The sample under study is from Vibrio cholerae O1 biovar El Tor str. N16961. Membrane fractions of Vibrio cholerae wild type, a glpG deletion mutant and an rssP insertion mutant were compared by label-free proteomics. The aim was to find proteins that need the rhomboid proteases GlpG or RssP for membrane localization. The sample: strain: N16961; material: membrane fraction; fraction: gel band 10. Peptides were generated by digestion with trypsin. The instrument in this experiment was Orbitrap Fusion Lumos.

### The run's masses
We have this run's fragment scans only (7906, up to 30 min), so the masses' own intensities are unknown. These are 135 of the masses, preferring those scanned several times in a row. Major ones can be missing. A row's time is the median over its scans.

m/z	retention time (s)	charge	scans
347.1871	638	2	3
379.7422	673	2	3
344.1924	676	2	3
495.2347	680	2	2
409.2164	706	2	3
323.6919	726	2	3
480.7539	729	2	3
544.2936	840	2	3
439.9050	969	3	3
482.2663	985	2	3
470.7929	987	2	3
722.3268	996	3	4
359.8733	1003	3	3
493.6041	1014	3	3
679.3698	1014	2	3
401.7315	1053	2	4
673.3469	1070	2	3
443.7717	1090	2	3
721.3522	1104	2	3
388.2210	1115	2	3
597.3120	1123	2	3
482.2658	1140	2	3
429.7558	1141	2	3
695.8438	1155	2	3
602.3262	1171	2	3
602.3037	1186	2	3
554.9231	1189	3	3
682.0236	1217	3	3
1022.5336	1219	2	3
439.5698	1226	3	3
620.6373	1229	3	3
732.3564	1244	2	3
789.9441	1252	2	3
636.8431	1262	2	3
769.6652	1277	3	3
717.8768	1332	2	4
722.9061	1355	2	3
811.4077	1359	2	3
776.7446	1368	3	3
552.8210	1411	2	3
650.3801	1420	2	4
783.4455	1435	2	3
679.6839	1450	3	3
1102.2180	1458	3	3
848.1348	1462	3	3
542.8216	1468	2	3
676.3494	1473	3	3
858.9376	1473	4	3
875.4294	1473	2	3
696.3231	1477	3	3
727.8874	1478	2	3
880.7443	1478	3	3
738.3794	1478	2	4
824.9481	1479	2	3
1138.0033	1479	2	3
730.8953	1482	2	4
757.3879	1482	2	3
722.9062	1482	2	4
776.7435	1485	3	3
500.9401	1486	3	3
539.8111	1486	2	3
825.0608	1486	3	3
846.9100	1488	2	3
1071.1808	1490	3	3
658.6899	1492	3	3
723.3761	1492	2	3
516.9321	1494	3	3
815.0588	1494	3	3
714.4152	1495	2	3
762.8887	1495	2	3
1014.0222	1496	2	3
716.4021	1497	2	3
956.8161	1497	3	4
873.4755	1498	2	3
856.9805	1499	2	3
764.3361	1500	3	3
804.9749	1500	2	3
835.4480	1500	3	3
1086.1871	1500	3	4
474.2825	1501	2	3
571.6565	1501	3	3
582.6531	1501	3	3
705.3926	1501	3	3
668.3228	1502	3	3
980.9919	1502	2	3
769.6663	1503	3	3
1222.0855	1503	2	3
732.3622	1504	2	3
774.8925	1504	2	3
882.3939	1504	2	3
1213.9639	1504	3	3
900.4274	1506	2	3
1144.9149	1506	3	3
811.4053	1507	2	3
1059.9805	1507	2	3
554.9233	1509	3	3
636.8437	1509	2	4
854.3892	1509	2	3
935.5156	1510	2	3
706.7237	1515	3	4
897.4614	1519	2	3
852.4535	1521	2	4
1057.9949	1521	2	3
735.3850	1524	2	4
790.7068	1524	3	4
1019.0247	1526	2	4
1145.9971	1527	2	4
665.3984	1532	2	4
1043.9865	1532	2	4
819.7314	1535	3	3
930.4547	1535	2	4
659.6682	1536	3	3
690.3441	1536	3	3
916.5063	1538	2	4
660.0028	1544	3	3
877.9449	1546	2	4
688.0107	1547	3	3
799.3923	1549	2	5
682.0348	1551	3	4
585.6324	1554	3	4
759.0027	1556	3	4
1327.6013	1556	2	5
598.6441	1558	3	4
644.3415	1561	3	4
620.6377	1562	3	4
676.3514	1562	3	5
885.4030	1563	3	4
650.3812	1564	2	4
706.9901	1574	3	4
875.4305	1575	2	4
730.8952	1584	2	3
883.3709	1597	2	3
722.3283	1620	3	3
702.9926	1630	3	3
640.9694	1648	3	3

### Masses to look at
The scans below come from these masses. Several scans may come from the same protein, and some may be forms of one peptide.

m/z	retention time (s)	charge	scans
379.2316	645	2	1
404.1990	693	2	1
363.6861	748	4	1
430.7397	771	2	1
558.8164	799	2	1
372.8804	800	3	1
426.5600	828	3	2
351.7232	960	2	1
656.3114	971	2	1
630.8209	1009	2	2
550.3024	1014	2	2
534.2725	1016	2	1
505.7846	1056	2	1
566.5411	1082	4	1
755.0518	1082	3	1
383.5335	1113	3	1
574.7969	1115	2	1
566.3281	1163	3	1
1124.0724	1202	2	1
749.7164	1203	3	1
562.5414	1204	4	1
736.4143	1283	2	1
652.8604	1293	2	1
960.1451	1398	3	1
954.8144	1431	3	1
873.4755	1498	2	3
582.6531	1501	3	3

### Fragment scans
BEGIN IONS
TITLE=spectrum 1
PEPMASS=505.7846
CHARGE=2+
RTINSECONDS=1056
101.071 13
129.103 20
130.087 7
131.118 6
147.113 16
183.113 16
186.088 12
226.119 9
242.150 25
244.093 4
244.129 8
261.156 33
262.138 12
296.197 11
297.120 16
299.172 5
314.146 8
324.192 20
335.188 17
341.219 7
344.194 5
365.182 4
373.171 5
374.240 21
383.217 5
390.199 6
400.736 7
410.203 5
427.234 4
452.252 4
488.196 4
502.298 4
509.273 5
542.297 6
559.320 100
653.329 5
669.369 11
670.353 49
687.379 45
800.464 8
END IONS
Putative peptide: [Gln->pyro-Glu]-QVIQGQLNK (99%)
Source protein: Ubiquinone biosynthesis accessory factor UbiK (ubiK, Q9KVI3)
Assigned peaks:
147.113 y1
261.156 y2
374.240 y3
502.298 y4
559.320 y5
687.379 y6
344.194 y6(2+)
800.464 y7
400.736 y7(2+)
324.192 b3
452.252 b4
509.273 b5
129.103 y1-18
130.087 y1-17
244.129 y2-17
542.297 y5-17
670.353 y6-17
183.113 a2
296.197 a3
186.088 internal QG
242.150 internal IQ
299.172 internal IQG
314.146 internal QGQ
341.219 internal VIQ
427.234 internal IQGQ
101.071 imm. Q

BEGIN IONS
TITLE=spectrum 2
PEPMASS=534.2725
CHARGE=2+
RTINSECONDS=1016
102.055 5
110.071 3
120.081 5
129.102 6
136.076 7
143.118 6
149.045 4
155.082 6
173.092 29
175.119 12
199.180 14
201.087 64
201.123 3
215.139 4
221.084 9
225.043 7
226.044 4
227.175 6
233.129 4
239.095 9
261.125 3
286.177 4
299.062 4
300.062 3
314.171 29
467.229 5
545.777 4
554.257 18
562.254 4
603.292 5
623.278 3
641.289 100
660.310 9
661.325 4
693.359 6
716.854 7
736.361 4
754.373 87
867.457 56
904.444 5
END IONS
Putative peptide: AEILSSYER (99%)
Source protein: Inorganic pyrophosphatase (ppa, Q9KP34)
Assigned peaks:
175.119 y1
467.229 y3
554.257 y4
641.289 y5
754.373 y6
867.457 y7
201.087 b2
314.171 b3
623.278 y5-18
736.361 y6-18
173.092 a2
286.177 a3
199.180 internal IL-28
201.123 internal LS
227.175 internal IL
102.055 imm. E
136.076 imm. Y

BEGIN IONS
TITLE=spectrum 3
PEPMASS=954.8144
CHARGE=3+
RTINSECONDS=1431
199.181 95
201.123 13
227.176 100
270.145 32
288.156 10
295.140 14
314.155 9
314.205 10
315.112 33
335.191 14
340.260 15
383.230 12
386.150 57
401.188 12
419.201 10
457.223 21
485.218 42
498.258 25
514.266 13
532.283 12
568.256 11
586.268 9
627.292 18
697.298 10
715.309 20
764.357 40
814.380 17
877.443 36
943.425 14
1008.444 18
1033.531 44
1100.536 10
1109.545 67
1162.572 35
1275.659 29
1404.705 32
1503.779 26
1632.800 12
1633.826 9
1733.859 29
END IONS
Putative peptide: ILLSSMPGC[Carbamidomethyl]AVTEVEIEGVLHEYSTK (99%)
Source protein: DNA-directed RNA polymerase subunit alpha (rpoA, Q9KP08)
Assigned peaks:
335.191 y3
498.258 y4
627.292 y5
314.155 y5(2+)
764.357 y6
877.443 y7
1033.531 y9
1162.572 y10
1275.659 y11
1404.705 y12
1503.779 y13
1632.800 y14
1733.859 y15
1109.545 y20(2+)
227.176 b2
340.260 b3
1100.536 y20-18(2+)
199.181 a2
201.123 internal LS
270.145 internal LSS-18
288.156 internal LSS
314.205 internal LLS
315.112 internal PGC[Carbamidomethyl]
386.150 internal PGC[Carbamidomethyl]A
485.218 internal PGC[Carbamidomethyl]AV
586.268 internal PGC[Carbamidomethyl]AVT

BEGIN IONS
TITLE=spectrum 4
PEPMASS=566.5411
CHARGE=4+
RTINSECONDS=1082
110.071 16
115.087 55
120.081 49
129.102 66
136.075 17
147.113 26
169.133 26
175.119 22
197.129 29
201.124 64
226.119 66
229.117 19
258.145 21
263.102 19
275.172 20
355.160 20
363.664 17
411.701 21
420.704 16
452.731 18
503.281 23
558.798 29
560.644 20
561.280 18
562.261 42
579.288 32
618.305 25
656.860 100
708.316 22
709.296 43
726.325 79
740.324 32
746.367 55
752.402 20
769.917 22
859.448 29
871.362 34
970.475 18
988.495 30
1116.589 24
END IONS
Putative peptide: QIHEAM[Oxidation]PQPVKELGADVEQK (99%)
Source protein: Ubiquinone biosynthesis accessory factor UbiK (ubiK, Q9KVI3)
Assigned peaks:
147.113 y1
275.172 y2
503.281 y4
618.305 y5
746.367 y7
859.448 y8
988.495 y9
1116.589 y10
558.798 y10(2+)
656.860 y12(2+)
579.288 b5
726.325 b6
363.664 b6(2+)
129.102 y1-18
258.145 y2-17
970.475 y9-18
561.280 b5-18
562.261 b5-17
708.316 b6-18
709.296 b6-17
169.133 internal PV-28
197.129 internal PV
201.124 internal VE-28
226.119 internal PQ
229.117 internal VE
110.071 imm. H

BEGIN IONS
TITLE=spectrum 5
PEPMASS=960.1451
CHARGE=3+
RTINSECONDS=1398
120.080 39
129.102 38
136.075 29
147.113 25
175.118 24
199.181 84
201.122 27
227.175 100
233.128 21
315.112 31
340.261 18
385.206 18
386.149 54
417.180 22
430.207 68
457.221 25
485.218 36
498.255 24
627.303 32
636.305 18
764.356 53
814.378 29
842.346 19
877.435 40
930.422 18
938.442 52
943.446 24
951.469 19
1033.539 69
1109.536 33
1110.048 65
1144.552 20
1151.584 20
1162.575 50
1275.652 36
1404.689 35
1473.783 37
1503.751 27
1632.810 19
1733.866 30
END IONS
Relative to scan 3, this peptide measures about 15.99 Da heavier. Recurring here: that scan's y9, y10, y11, y12, y13, y14, y15 and y20(2+).
Putative peptide: ILLSSM[Oxidation]PGC[Carbamidomethyl]AVTEVEIEGVLHEYSTK (99%)
Source protein: DNA-directed RNA polymerase subunit alpha (rpoA, Q9KP08)
Assigned peaks:
147.113 y1
498.255 y4
627.303 y5
764.356 y6
877.435 y7
1033.539 y9
1162.575 y10
1275.652 y11
1404.689 y12
1503.751 y13
1632.810 y14
1733.866 y15
1109.536 y20(2+)
227.175 b2
340.261 b3
129.102 y1-18
1144.552 y10-18
199.181 a2
201.122 internal LS
315.112 internal PGC[Carbamidomethyl]
386.149 internal PGC[Carbamidomethyl]A
485.218 internal PGC[Carbamidomethyl]AV
136.075 imm. Y

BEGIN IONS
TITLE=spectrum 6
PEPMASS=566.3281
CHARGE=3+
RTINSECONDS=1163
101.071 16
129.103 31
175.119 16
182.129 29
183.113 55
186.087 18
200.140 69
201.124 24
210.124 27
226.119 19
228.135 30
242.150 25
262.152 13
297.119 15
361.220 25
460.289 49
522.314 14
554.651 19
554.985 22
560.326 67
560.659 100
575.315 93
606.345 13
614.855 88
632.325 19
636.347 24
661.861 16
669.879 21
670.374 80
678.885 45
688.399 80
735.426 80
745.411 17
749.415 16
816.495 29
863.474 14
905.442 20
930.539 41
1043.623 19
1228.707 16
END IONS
Putative peptide: QVIQGQLNKLDVVSR (99%)
Source protein: Ubiquinone biosynthesis accessory factor UbiK (ubiK, Q9KVI3)
Assigned peaks:
175.119 y1
262.152 y2
361.220 y3
460.289 y4
575.315 y5
688.399 y6
816.495 y7
930.539 y8
1043.623 y9
522.314 y9(2+)
1228.707 y11
614.855 y11(2+)
678.885 y12(2+)
735.426 y13(2+)
228.135 b2
606.345 y11-17(2+)
669.879 y12-18(2+)
670.374 y12-17(2+)
210.124 b2-18
636.347 b6-18
863.474 b8-18
101.071 a1
200.140 a2
560.326 parent-18(3+)
560.659 parent-17(3+)
186.087 internal QG
242.150 internal IQ

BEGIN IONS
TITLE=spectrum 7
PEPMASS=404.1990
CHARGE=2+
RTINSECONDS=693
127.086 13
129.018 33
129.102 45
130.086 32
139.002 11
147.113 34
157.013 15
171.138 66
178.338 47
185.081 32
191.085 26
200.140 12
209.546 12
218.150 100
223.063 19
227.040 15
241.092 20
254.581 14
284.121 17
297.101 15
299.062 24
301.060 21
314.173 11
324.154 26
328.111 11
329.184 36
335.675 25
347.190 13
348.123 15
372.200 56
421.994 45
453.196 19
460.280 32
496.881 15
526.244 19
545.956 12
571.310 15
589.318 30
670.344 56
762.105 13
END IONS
Putative peptide: M[Oxidation]AELEAK (99%)
Source protein: Ubiquinone biosynthesis accessory factor UbiK (ubiK, Q9KVI3)
Assigned peaks:
147.113 y1
218.150 y2
347.190 y3
460.280 y4
589.318 y5
348.123 b3
129.102 y1-18
130.086 y1-17
200.140 y2-18
329.184 y3-18
571.310 y5-18
191.085 a2
372.200 parent-64(2+)
314.173 internal AEL

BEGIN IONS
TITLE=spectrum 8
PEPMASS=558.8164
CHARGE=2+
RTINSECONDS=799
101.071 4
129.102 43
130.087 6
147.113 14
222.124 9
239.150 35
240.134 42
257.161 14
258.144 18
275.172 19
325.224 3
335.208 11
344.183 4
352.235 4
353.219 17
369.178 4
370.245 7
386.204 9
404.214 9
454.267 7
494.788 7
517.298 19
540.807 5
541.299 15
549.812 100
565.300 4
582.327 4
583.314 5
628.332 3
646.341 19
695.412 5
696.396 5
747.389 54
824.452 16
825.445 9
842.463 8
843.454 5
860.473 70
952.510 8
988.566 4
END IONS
Putative peptide: QKLTELEQK (99%)
Source protein: Ubiquinone biosynthesis accessory factor UbiK (ubiK, Q9KVI3)
Assigned peaks:
147.113 y1
275.172 y2
404.214 y3
517.298 y4
646.341 y5
747.389 y6
860.473 y7
988.566 y8
494.788 y8(2+)
257.161 b2
370.245 b3
842.463 b7
129.102 y1-18
130.087 y1-17
258.144 y2-17
386.204 y3-18
628.332 y5-18
843.454 y7-17
239.150 b2-18
240.134 b2-17
352.235 b3-18
353.219 b3-17
454.267 b4-17
582.327 b5-18
583.314 b5-17
695.412 b6-18
696.396 b6-17
824.452 b7-18
952.510 b8-18
101.071 a1
549.812 parent-18(2+)
344.183 internal LTE

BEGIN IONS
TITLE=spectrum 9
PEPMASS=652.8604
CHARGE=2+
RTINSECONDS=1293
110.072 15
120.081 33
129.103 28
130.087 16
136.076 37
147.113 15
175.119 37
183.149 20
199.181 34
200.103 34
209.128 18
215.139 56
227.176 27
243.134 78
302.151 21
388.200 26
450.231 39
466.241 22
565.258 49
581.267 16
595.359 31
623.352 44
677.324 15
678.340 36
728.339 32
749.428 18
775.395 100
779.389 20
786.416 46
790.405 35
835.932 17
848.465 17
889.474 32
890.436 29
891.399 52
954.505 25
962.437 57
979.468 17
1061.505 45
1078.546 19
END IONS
Putative peptide: LLVDATFSPVDK (90%)
Source protein: DNA-directed RNA polymerase subunit alpha (rpoA, Q9KP08)
Assigned peaks:
147.113 y1
979.468 y9
1078.546 y10
227.176 b2
129.103 y1-18
130.087 y1-17
775.395 y7-18
388.200 y7-18(2+)
962.437 y9-17
1061.505 y10-17
199.181 a2
120.081 imm. F

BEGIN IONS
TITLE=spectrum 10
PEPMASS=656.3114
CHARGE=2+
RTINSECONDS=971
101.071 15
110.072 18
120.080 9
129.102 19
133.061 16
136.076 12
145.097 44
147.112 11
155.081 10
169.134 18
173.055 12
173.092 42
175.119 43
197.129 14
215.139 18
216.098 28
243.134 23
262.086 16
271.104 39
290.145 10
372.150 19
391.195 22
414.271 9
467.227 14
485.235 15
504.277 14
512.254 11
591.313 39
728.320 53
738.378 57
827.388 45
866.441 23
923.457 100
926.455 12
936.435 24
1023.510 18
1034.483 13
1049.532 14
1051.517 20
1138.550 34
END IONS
Putative peptide: SGSGPVVAGDITHD (99%)
Source protein: DNA-directed RNA polymerase subunit alpha (rpoA, Q9KP08)
Assigned peaks:
271.104 y2
372.150 y3
728.320 y7
926.455 y9
1023.510 y10
512.254 y10(2+)
485.235 b6
827.388 b10
467.227 b6-18
110.072 imm. H

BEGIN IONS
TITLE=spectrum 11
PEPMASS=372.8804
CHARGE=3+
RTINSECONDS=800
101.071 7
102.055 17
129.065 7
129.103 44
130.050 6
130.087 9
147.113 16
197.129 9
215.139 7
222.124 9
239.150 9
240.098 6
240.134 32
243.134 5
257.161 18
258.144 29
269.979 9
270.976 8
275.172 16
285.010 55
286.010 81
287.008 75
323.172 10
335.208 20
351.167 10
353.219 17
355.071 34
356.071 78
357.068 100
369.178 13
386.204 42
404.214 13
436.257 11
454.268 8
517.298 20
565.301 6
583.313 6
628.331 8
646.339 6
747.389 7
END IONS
Same neutral mass as scan 8, at another charge and at about the same time. Shared peaks include scan 8's b2, y1, y2, y3, y4, y5 and y6.
Putative peptide: QKLTELEQK (99%)
Source protein: Ubiquinone biosynthesis accessory factor UbiK (ubiK, Q9KVI3)
Assigned peaks:
147.113 y1
275.172 y2
404.214 y3
517.298 y4
646.339 y5
747.389 y6
257.161 b2
129.103 y1-18
130.087 y1-17
258.144 y2-17
386.204 y3-18
628.331 y5-18
239.150 b2-18
240.134 b2-17
353.219 b3-17
454.268 b4-17
583.313 b5-17
101.071 a1
102.055 imm. E

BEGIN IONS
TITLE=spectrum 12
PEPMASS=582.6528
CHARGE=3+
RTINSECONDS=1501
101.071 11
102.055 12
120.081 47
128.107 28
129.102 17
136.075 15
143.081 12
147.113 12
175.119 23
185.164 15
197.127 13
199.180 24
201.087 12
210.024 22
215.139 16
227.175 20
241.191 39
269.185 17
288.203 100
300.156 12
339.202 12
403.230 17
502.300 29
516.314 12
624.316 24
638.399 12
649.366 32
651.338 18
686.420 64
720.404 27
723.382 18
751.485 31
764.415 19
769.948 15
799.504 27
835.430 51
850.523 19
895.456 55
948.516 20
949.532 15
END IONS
Putative peptide: AATILAEQLDAFVDLR (99%)
Source protein: DNA-directed RNA polymerase subunit alpha (rpoA, Q9KP08)
Assigned peaks:
175.119 y1
288.203 y2
403.230 y3
502.300 y4
649.366 y5
720.404 y6
835.430 y7
948.516 y8
143.081 b2
339.202 b4-18
300.156 internal LDA
101.071 imm. Q
102.055 imm. E
120.081 imm. F

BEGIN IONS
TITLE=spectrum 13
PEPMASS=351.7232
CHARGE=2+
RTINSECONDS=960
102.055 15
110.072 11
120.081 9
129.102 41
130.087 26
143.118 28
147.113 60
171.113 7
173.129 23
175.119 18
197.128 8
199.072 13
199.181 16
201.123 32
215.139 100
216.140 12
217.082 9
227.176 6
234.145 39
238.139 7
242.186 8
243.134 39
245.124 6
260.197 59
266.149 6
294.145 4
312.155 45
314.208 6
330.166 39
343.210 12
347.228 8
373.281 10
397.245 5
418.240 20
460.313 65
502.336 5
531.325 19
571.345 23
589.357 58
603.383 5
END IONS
Putative peptide: unidentified

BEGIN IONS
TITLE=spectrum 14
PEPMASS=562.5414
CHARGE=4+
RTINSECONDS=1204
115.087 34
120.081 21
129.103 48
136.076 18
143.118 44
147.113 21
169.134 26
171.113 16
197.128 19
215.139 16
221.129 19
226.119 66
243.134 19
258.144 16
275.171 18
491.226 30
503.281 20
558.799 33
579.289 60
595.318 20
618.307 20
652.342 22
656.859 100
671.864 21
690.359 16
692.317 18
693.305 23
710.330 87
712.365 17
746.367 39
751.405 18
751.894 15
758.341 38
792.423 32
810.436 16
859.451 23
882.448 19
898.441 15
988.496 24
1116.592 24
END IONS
Against scan 4, the neutral mass is about 16.00 Da lighter. Shared peaks include scan 4's y4, y5, y7, y8, y9, y10, y10(2+) and y12(2+). Moved by the same mass: that scan's b6 to 710.330.
Putative peptide: QIHEAMPQPVKELGADVEQK (99%)
Source protein: Ubiquinone biosynthesis accessory factor UbiK (ubiK, Q9KVI3)
Assigned peaks:
147.113 y1
275.171 y2
503.281 y4
618.307 y5
746.367 y7
859.451 y8
988.496 y9
1116.592 y10
558.799 y10(2+)
656.859 y12(2+)
579.289 b5
710.330 b6
129.103 y1-18
258.144 y2-17
491.226 b4-17
692.317 b6-18
693.305 b6-17
143.118 internal LG-28
169.134 internal PV-28
171.113 internal LG
197.128 internal PV
215.139 internal EL-28
226.119 internal PQ
243.134 internal EL

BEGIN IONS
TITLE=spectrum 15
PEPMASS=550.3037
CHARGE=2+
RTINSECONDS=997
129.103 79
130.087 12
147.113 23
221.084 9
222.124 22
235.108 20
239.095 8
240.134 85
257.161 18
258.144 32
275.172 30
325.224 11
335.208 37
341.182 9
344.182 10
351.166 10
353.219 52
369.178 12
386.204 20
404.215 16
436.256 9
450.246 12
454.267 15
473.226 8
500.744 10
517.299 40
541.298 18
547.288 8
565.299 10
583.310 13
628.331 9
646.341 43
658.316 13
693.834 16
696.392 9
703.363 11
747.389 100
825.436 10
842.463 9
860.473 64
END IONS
Against scan 8, the neutral mass is about 17.03 Da lighter. Shared peaks include scan 8's y1, y2, y3, y4, y5, y6 and y7. Shifted by that mass: that scan's b2 to 240.134, b3 to 353.219, b7 to 825.436.
Putative peptide: [Gln->pyro-Glu]-QKLTELEQK (99%)
Source protein: Ubiquinone biosynthesis accessory factor UbiK (ubiK, Q9KVI3)
Assigned peaks:
147.113 y1
275.172 y2
404.215 y3
517.299 y4
646.341 y5
747.389 y6
860.473 y7
240.134 b2
353.219 b3
454.267 b4
583.310 b5
696.392 b6
825.436 b7
129.103 y1-18
130.087 y1-17
257.161 y2-18
258.144 y2-17
386.204 y3-18
628.331 y5-18
842.463 y7-18
222.124 b2-18
335.208 b3-18
436.256 b4-18
565.299 b5-18
325.224 a3
541.298 parent-18(2+)
344.182 internal LTE
473.226 internal TELE

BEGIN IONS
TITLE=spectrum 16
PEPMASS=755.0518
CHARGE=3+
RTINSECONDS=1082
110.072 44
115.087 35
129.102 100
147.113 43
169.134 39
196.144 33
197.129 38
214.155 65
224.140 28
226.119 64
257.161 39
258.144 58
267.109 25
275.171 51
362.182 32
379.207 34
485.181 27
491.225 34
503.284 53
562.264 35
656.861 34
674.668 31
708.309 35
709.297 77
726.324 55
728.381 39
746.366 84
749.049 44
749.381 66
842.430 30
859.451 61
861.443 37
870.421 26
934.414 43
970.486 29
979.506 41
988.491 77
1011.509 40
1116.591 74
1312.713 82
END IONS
Same neutral mass as scan 4, in a different charge state and at about the same time. The peaks in common include that scan's y1, y2, y4, y7, y8, y9, y10 and y12(2+).
Putative peptide: QIHEAM[Oxidation]PQPVKELGADVEQK (99%)
Source protein: Ubiquinone biosynthesis accessory factor UbiK (ubiK, Q9KVI3)
Assigned peaks:
147.113 y1
275.171 y2
503.284 y4
746.366 y7
859.451 y8
988.491 y9
1116.591 y10
1312.713 y12
656.861 y12(2+)
1011.509 y18(2+)
674.668 y18(3+)
379.207 b3
726.324 b6
129.102 y1-18
257.161 y2-18
258.144 y2-17
842.430 y8-17
970.486 y9-18
979.506 y18-64(2+)
224.140 b2-18
362.182 b3-17
491.225 b4-17
562.264 b5-17
708.309 b6-18
709.297 b6-17
934.414 b8-17
214.155 a2
749.049 parent-18(3+)
749.381 parent-17(3+)
169.134 internal PV-28
197.129 internal PV
226.119 internal PQ
267.109 internal HE
485.181 internal HEAM[Oxidation]
110.072 imm. H

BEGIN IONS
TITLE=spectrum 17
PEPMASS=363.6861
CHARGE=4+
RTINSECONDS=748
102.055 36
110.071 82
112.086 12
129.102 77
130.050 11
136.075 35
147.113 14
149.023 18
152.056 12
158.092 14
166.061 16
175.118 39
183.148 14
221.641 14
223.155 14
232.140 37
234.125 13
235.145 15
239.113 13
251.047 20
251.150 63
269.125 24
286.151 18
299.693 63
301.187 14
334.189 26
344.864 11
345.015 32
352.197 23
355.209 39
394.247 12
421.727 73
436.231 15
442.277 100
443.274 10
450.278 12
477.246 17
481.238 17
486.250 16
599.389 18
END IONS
Putative peptide: IHTEEDERPIGR (99%)
Source protein: DNA-directed RNA polymerase subunit alpha (rpoA, Q9KP08)
Assigned peaks:
175.118 y1
232.140 y2
442.277 y4
221.641 y4(2+)
299.693 y5(2+)
421.727 y7(2+)
486.250 y8(2+)
251.150 b2
352.197 b3
481.238 b4
158.092 y1-17
355.209 y6-18(2+)
477.246 y8-18(2+)
334.189 b3-18
223.155 a2
239.113 internal HT
286.151 internal ER
102.055 imm. E
110.071 imm. H
112.086 imm. R-17

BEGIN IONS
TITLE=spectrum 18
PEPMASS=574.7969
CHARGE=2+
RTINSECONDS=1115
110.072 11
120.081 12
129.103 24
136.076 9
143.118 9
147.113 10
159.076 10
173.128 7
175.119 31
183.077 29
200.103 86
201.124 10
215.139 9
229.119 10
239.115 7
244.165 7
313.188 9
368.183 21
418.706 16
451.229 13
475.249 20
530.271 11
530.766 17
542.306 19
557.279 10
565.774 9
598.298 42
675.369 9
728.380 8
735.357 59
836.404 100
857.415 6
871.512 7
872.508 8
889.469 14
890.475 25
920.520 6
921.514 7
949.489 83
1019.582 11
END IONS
Putative peptide: AQITHFFER (99%)
Source protein: Inorganic pyrophosphatase (ppa, Q9KP34)
Assigned peaks:
175.119 y1
451.229 y3
598.298 y4
735.357 y5
368.183 y5(2+)
836.404 y6
418.706 y6(2+)
949.489 y7
475.249 y7(2+)
200.103 b2
313.188 b3
530.271 y8-18(2+)
530.766 y8-17(2+)
183.077 b2-17
215.139 internal IT
239.115 internal TH
110.072 imm. H
120.081 imm. F

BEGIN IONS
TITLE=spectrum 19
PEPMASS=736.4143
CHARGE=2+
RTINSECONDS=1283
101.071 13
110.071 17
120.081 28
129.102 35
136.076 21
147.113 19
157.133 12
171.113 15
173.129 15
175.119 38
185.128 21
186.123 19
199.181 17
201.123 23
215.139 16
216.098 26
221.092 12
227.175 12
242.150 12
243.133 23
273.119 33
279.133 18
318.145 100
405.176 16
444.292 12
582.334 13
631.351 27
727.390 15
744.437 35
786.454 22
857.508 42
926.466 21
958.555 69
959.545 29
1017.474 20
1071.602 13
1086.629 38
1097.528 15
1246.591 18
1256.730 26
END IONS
Putative peptide: SQGLQTLLTVQQR (99%)
Source protein: FxsA protein (VC_2696, Q9KNN5)
Assigned peaks:
175.119 y1
631.351 y5
744.437 y6
1086.629 y9
1256.730 y11
216.098 b2
273.119 b3
101.071 imm. Q

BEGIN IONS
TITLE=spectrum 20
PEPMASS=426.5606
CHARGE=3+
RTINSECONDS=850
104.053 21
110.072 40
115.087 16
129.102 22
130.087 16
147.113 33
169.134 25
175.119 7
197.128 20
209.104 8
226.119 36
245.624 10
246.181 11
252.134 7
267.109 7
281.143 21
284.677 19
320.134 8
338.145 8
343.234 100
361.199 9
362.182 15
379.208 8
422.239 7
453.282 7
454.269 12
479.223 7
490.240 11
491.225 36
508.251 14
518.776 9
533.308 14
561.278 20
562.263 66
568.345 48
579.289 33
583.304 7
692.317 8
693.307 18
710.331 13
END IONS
Relative to scan 14, the neutral mass is about 969.48 Da lighter. The peaks in common include scan 14's b5, b6 and y1.
Putative peptide: QIHEAMPQPVK (99%)
Source protein: Ubiquinone biosynthesis accessory factor UbiK (ubiK, Q9KVI3)
Assigned peaks:
147.113 y1
246.181 y2
343.234 y3
568.345 y5
284.677 y5(2+)
379.208 b3
508.251 b4
579.289 b5
710.331 b6
129.102 y1-18
130.087 y1-17
453.282 y4-18
454.269 y4-17
361.199 b3-18
362.182 b3-17
490.240 b4-18
491.225 b4-17
245.624 b4-18(2+)
561.278 b5-18
562.263 b5-17
281.143 b5-18(2+)
692.317 b6-18
693.307 b6-17
169.134 internal PV-28
197.128 internal PV
226.119 internal PQ
267.109 internal HE
320.134 internal HEA-18
338.145 internal HEA
422.239 internal PQPV
104.053 imm. M
110.072 imm. H

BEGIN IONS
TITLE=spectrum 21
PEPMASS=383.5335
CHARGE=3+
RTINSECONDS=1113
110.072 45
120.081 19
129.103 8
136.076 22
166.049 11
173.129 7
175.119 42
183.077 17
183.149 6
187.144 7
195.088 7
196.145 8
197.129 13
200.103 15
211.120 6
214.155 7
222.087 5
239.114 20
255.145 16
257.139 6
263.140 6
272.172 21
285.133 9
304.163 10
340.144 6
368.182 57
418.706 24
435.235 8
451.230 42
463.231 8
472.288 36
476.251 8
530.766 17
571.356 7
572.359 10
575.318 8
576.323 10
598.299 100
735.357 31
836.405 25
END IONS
Same neutral mass as scan 18, in a different charge state and at about the same time. Recurring here: scan 18's b2, y1, y3, y4, y5, y5(2+), y6 and y6(2+).
Putative peptide: AQITHFFER (99%)
Source protein: Inorganic pyrophosphatase (ppa, Q9KP34)
Assigned peaks:
175.119 y1
304.163 y2
451.230 y3
598.299 y4
735.357 y5
368.182 y5(2+)
836.405 y6
418.706 y6(2+)
200.103 b2
530.766 y8-17(2+)
183.077 b2-17
211.120 internal TH-28
239.114 internal TH
257.139 internal HF-28
285.133 internal HF
110.072 imm. H
120.081 imm. F
Likely also present: KFEAVVSIPR (3+, m/z 382.56): y2 272.172, y4 472.288, b4 476.251, y5 571.356, b5 575.318

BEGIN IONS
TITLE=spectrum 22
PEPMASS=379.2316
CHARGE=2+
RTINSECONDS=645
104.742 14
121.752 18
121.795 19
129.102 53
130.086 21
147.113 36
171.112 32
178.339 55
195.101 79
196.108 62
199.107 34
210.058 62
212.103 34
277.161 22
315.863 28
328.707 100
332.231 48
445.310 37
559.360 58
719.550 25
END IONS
Putative peptide: TPNLGKK (99%)
Source protein: DNA-directed RNA polymerase subunit alpha (rpoA, Q9KP08)
Assigned peaks:
147.113 y1
332.231 y3
445.310 y4
559.360 y5
328.707 y6(2+)
199.107 b2
129.102 y1-18
130.086 y1-17
171.112 a2
212.103 internal PN

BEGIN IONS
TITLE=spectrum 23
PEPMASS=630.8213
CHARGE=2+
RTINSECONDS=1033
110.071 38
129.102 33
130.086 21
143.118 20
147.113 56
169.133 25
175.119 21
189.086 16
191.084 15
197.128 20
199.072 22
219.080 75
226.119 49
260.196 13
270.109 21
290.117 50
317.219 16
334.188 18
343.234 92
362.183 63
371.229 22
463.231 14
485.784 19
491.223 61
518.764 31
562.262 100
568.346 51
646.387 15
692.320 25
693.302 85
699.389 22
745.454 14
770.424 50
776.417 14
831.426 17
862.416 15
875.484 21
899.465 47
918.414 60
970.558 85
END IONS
Relative to scan 20, this peptide measures about 17.03 Da lighter. Recurring here: that scan's y1, y3 and y5. Moved by the same mass: scan 20's b3 to 362.183, b4 to 491.223, b5 to 562.262, b6 to 693.302.
Putative peptide: [Gln->pyro-Glu]-QIHEAMPQPVK (99%)
Source protein: Ubiquinone biosynthesis accessory factor UbiK (ubiK, Q9KVI3)
Assigned peaks:
147.113 y1
343.234 y3
568.346 y5
699.389 y6
770.424 y7
899.465 y8
518.764 y9(2+)
362.183 b3
491.223 b4
562.262 b5
693.302 b6
918.414 b8
129.102 y1-18
130.086 y1-17
197.128 a2
334.188 a3
463.231 a4
226.119 internal PQ
110.071 imm. H

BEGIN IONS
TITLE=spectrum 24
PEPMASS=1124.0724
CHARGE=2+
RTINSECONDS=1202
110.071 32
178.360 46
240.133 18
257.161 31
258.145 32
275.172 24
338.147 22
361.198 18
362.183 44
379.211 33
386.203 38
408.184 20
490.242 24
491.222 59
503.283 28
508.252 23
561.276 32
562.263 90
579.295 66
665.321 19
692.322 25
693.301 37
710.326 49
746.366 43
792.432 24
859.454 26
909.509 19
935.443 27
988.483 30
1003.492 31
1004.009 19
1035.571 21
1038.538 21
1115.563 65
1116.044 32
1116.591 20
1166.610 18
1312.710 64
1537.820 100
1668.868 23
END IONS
The same neutral mass as scan 14, in a different charge state and at about the same time. Recurring here: scan 14's b5, b6, y2, y4, y7, y8 and y10.
Putative peptide: QIHEAMPQPVKELGADVEQK (99%)
Source protein: Ubiquinone biosynthesis accessory factor UbiK (ubiK, Q9KVI3)
Assigned peaks:
275.172 y2
503.283 y4
746.366 y7
859.454 y8
1116.591 y10
1312.710 y12
1537.820 y14
1668.868 y15
379.211 b3
508.252 b4
579.295 b5
710.326 b6
935.443 b8
257.161 y2-18
258.145 y2-17
386.203 y3-18
361.198 b3-18
362.183 b3-17
490.242 b4-18
491.222 b4-17
561.276 b5-18
562.263 b5-17
692.322 b6-18
693.301 b6-17
1115.563 parent-17(2+)
338.147 internal HEA
110.071 imm. H

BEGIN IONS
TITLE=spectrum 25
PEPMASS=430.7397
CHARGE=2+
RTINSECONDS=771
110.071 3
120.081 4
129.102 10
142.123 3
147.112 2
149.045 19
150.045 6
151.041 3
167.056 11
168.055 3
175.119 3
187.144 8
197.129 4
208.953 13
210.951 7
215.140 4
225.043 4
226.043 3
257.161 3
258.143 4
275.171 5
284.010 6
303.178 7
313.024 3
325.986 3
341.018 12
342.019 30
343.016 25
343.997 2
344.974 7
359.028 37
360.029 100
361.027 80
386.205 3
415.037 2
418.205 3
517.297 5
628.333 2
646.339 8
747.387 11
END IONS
Against scan 8, this peptide measures about 256.15 Da lighter. Recurring here: scan 8's y1, y2, y4, y5 and y6.
Putative peptide: LTELEQK (90%)
Source protein: Ubiquinone biosynthesis accessory factor UbiK (ubiK, Q9KVI3)
Assigned peaks:
147.112 y1
275.171 y2
517.297 y4
646.339 y5
747.387 y6
215.140 b2
129.102 y1-18
257.161 y2-18
258.143 y2-17
386.205 y3-18
628.333 y5-18
197.129 b2-18
187.144 a2

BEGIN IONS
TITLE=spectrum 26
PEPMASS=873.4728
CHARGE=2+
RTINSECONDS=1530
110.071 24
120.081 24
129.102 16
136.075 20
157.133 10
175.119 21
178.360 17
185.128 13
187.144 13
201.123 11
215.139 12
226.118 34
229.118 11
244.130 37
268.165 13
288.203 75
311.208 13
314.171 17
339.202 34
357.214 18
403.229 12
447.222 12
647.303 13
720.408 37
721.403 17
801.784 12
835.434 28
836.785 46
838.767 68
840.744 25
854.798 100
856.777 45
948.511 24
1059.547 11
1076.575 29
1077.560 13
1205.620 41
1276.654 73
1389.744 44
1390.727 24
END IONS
The same neutral mass as scan 12, at another charge and at about the same time. Shared peaks include that scan's y1, y2, y3, y6, y7 and y8.
Putative peptide: AATILAEQLDAFVDLR (99%)
Source protein: DNA-directed RNA polymerase subunit alpha (rpoA, Q9KP08)
Assigned peaks:
175.119 y1
288.203 y2
403.229 y3
720.408 y6
835.434 y7
948.511 y8
1076.575 y9
1205.620 y10
1276.654 y11
1389.744 y12
244.130 b3
357.214 b4
1059.547 y9-17
226.118 b3-18
339.202 b4-18
157.133 internal LA-28
185.128 internal LA
187.144 internal TI-28
201.123 internal LD-28
215.139 internal TI
229.118 internal LD
314.171 internal LAE
447.222 internal LDAF
120.081 imm. F

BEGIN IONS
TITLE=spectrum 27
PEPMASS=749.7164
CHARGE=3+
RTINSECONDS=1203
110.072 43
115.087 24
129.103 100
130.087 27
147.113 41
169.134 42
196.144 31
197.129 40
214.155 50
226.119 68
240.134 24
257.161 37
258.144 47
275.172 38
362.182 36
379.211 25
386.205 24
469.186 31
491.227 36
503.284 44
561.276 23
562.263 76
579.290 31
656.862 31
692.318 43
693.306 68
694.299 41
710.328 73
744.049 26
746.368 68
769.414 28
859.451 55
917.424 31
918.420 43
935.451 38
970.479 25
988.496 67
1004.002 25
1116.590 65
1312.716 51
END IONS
Same neutral mass as scan 24, in a different charge state and at about the same time. The peaks in common include that scan's b6, b8, y2, y4, y7, y8, y10 and y12.
Putative peptide: QIHEAMPQPVKELGADVEQK (99%)
Source protein: Ubiquinone biosynthesis accessory factor UbiK (ubiK, Q9KVI3)
Assigned peaks:
147.113 y1
275.172 y2
503.284 y4
746.368 y7
859.451 y8
988.496 y9
1116.590 y10
1312.716 y12
656.862 y12(2+)
769.414 y14(2+)
379.211 b3
579.290 b5
710.328 b6
935.451 b8
129.103 y1-18
130.087 y1-17
257.161 y2-18
258.144 y2-17
386.205 y3-18
970.479 y9-18
362.182 b3-17
491.227 b4-17
561.276 b5-18
562.263 b5-17
692.318 b6-18
693.306 b6-17
917.424 b8-18
918.420 b8-17
214.155 a2
744.049 parent-17(3+)
169.134 internal PV-28
197.129 internal PV
226.119 internal PQ
469.186 internal HEAM
110.072 imm. H

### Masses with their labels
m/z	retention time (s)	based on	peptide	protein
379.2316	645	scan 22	TPNLGKK	rpoA
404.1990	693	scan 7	M[Oxidation]AELEAK	ubiK
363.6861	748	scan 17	IHTEEDERPIGR	rpoA
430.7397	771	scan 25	LTELEQK	ubiK
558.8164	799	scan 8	QKLTELEQK	ubiK
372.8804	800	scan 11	QKLTELEQK	ubiK
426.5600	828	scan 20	QIHEAMPQPVK	ubiK
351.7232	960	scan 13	not assigned	-
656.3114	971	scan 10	SGSGPVVAGDITHD	rpoA
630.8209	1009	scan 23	[Gln->pyro-Glu]-QIHEAMPQPVK	ubiK
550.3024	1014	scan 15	[Gln->pyro-Glu]-QKLTELEQK	ubiK
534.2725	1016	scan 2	AEILSSYER	ppa
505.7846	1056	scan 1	[Gln->pyro-Glu]-QVIQGQLNK	ubiK
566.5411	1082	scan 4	QIHEAM[Oxidation]PQPVKELGADVEQK	ubiK
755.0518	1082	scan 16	QIHEAM[Oxidation]PQPVKELGADVEQK	ubiK
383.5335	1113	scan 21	AQITHFFER	ppa
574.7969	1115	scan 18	AQITHFFER	ppa
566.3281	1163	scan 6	QVIQGQLNKLDVVSR	ubiK
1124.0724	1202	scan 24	QIHEAMPQPVKELGADVEQK	ubiK
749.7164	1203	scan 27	QIHEAMPQPVKELGADVEQK	ubiK
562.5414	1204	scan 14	QIHEAMPQPVKELGADVEQK	ubiK
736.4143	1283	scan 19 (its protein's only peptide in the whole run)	SQGLQTLLTVQQR	FxsA protein (Q9KNN5) (rests on one peptide)
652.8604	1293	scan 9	LLVDATFSPVDK	rpoA
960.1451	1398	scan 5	ILLSSM[Oxidation]PGC[Carbamidomethyl]AVTEVEIEGVLHEYSTK	rpoA
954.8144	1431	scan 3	ILLSSMPGC[Carbamidomethyl]AVTEVEIEGVLHEYSTK	rpoA
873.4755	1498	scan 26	AATILAEQLDAFVDLR	rpoA
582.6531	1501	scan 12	AATILAEQLDAFVDLR	rpoA

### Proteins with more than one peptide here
- Scans 1, 4, 6, 7, 8, 11, 14, 15, 16, 20, 23, 24, 25 and 27: 7 peptides of Ubiquinone biosynthesis accessory factor UbiK (ubiK, Q9KVI3). These scans cover residues 13-32, 35-49 and 64-79 of its 83 residues.
- Scans 2, 18 and 21: 2 peptides of Inorganic pyrophosphatase (ppa, Q9KP34). These scans cover residues 133-141 and 164-172 of its 176 residues.
- Scans 3, 5, 9, 10, 12, 17, 22 and 26: 6 peptides of DNA-directed RNA polymerase subunit alpha (rpoA, Q9KP08). These scans cover residues 46-71, 106-119, 160-183, 221-236 and 293-299 of its 330 residues.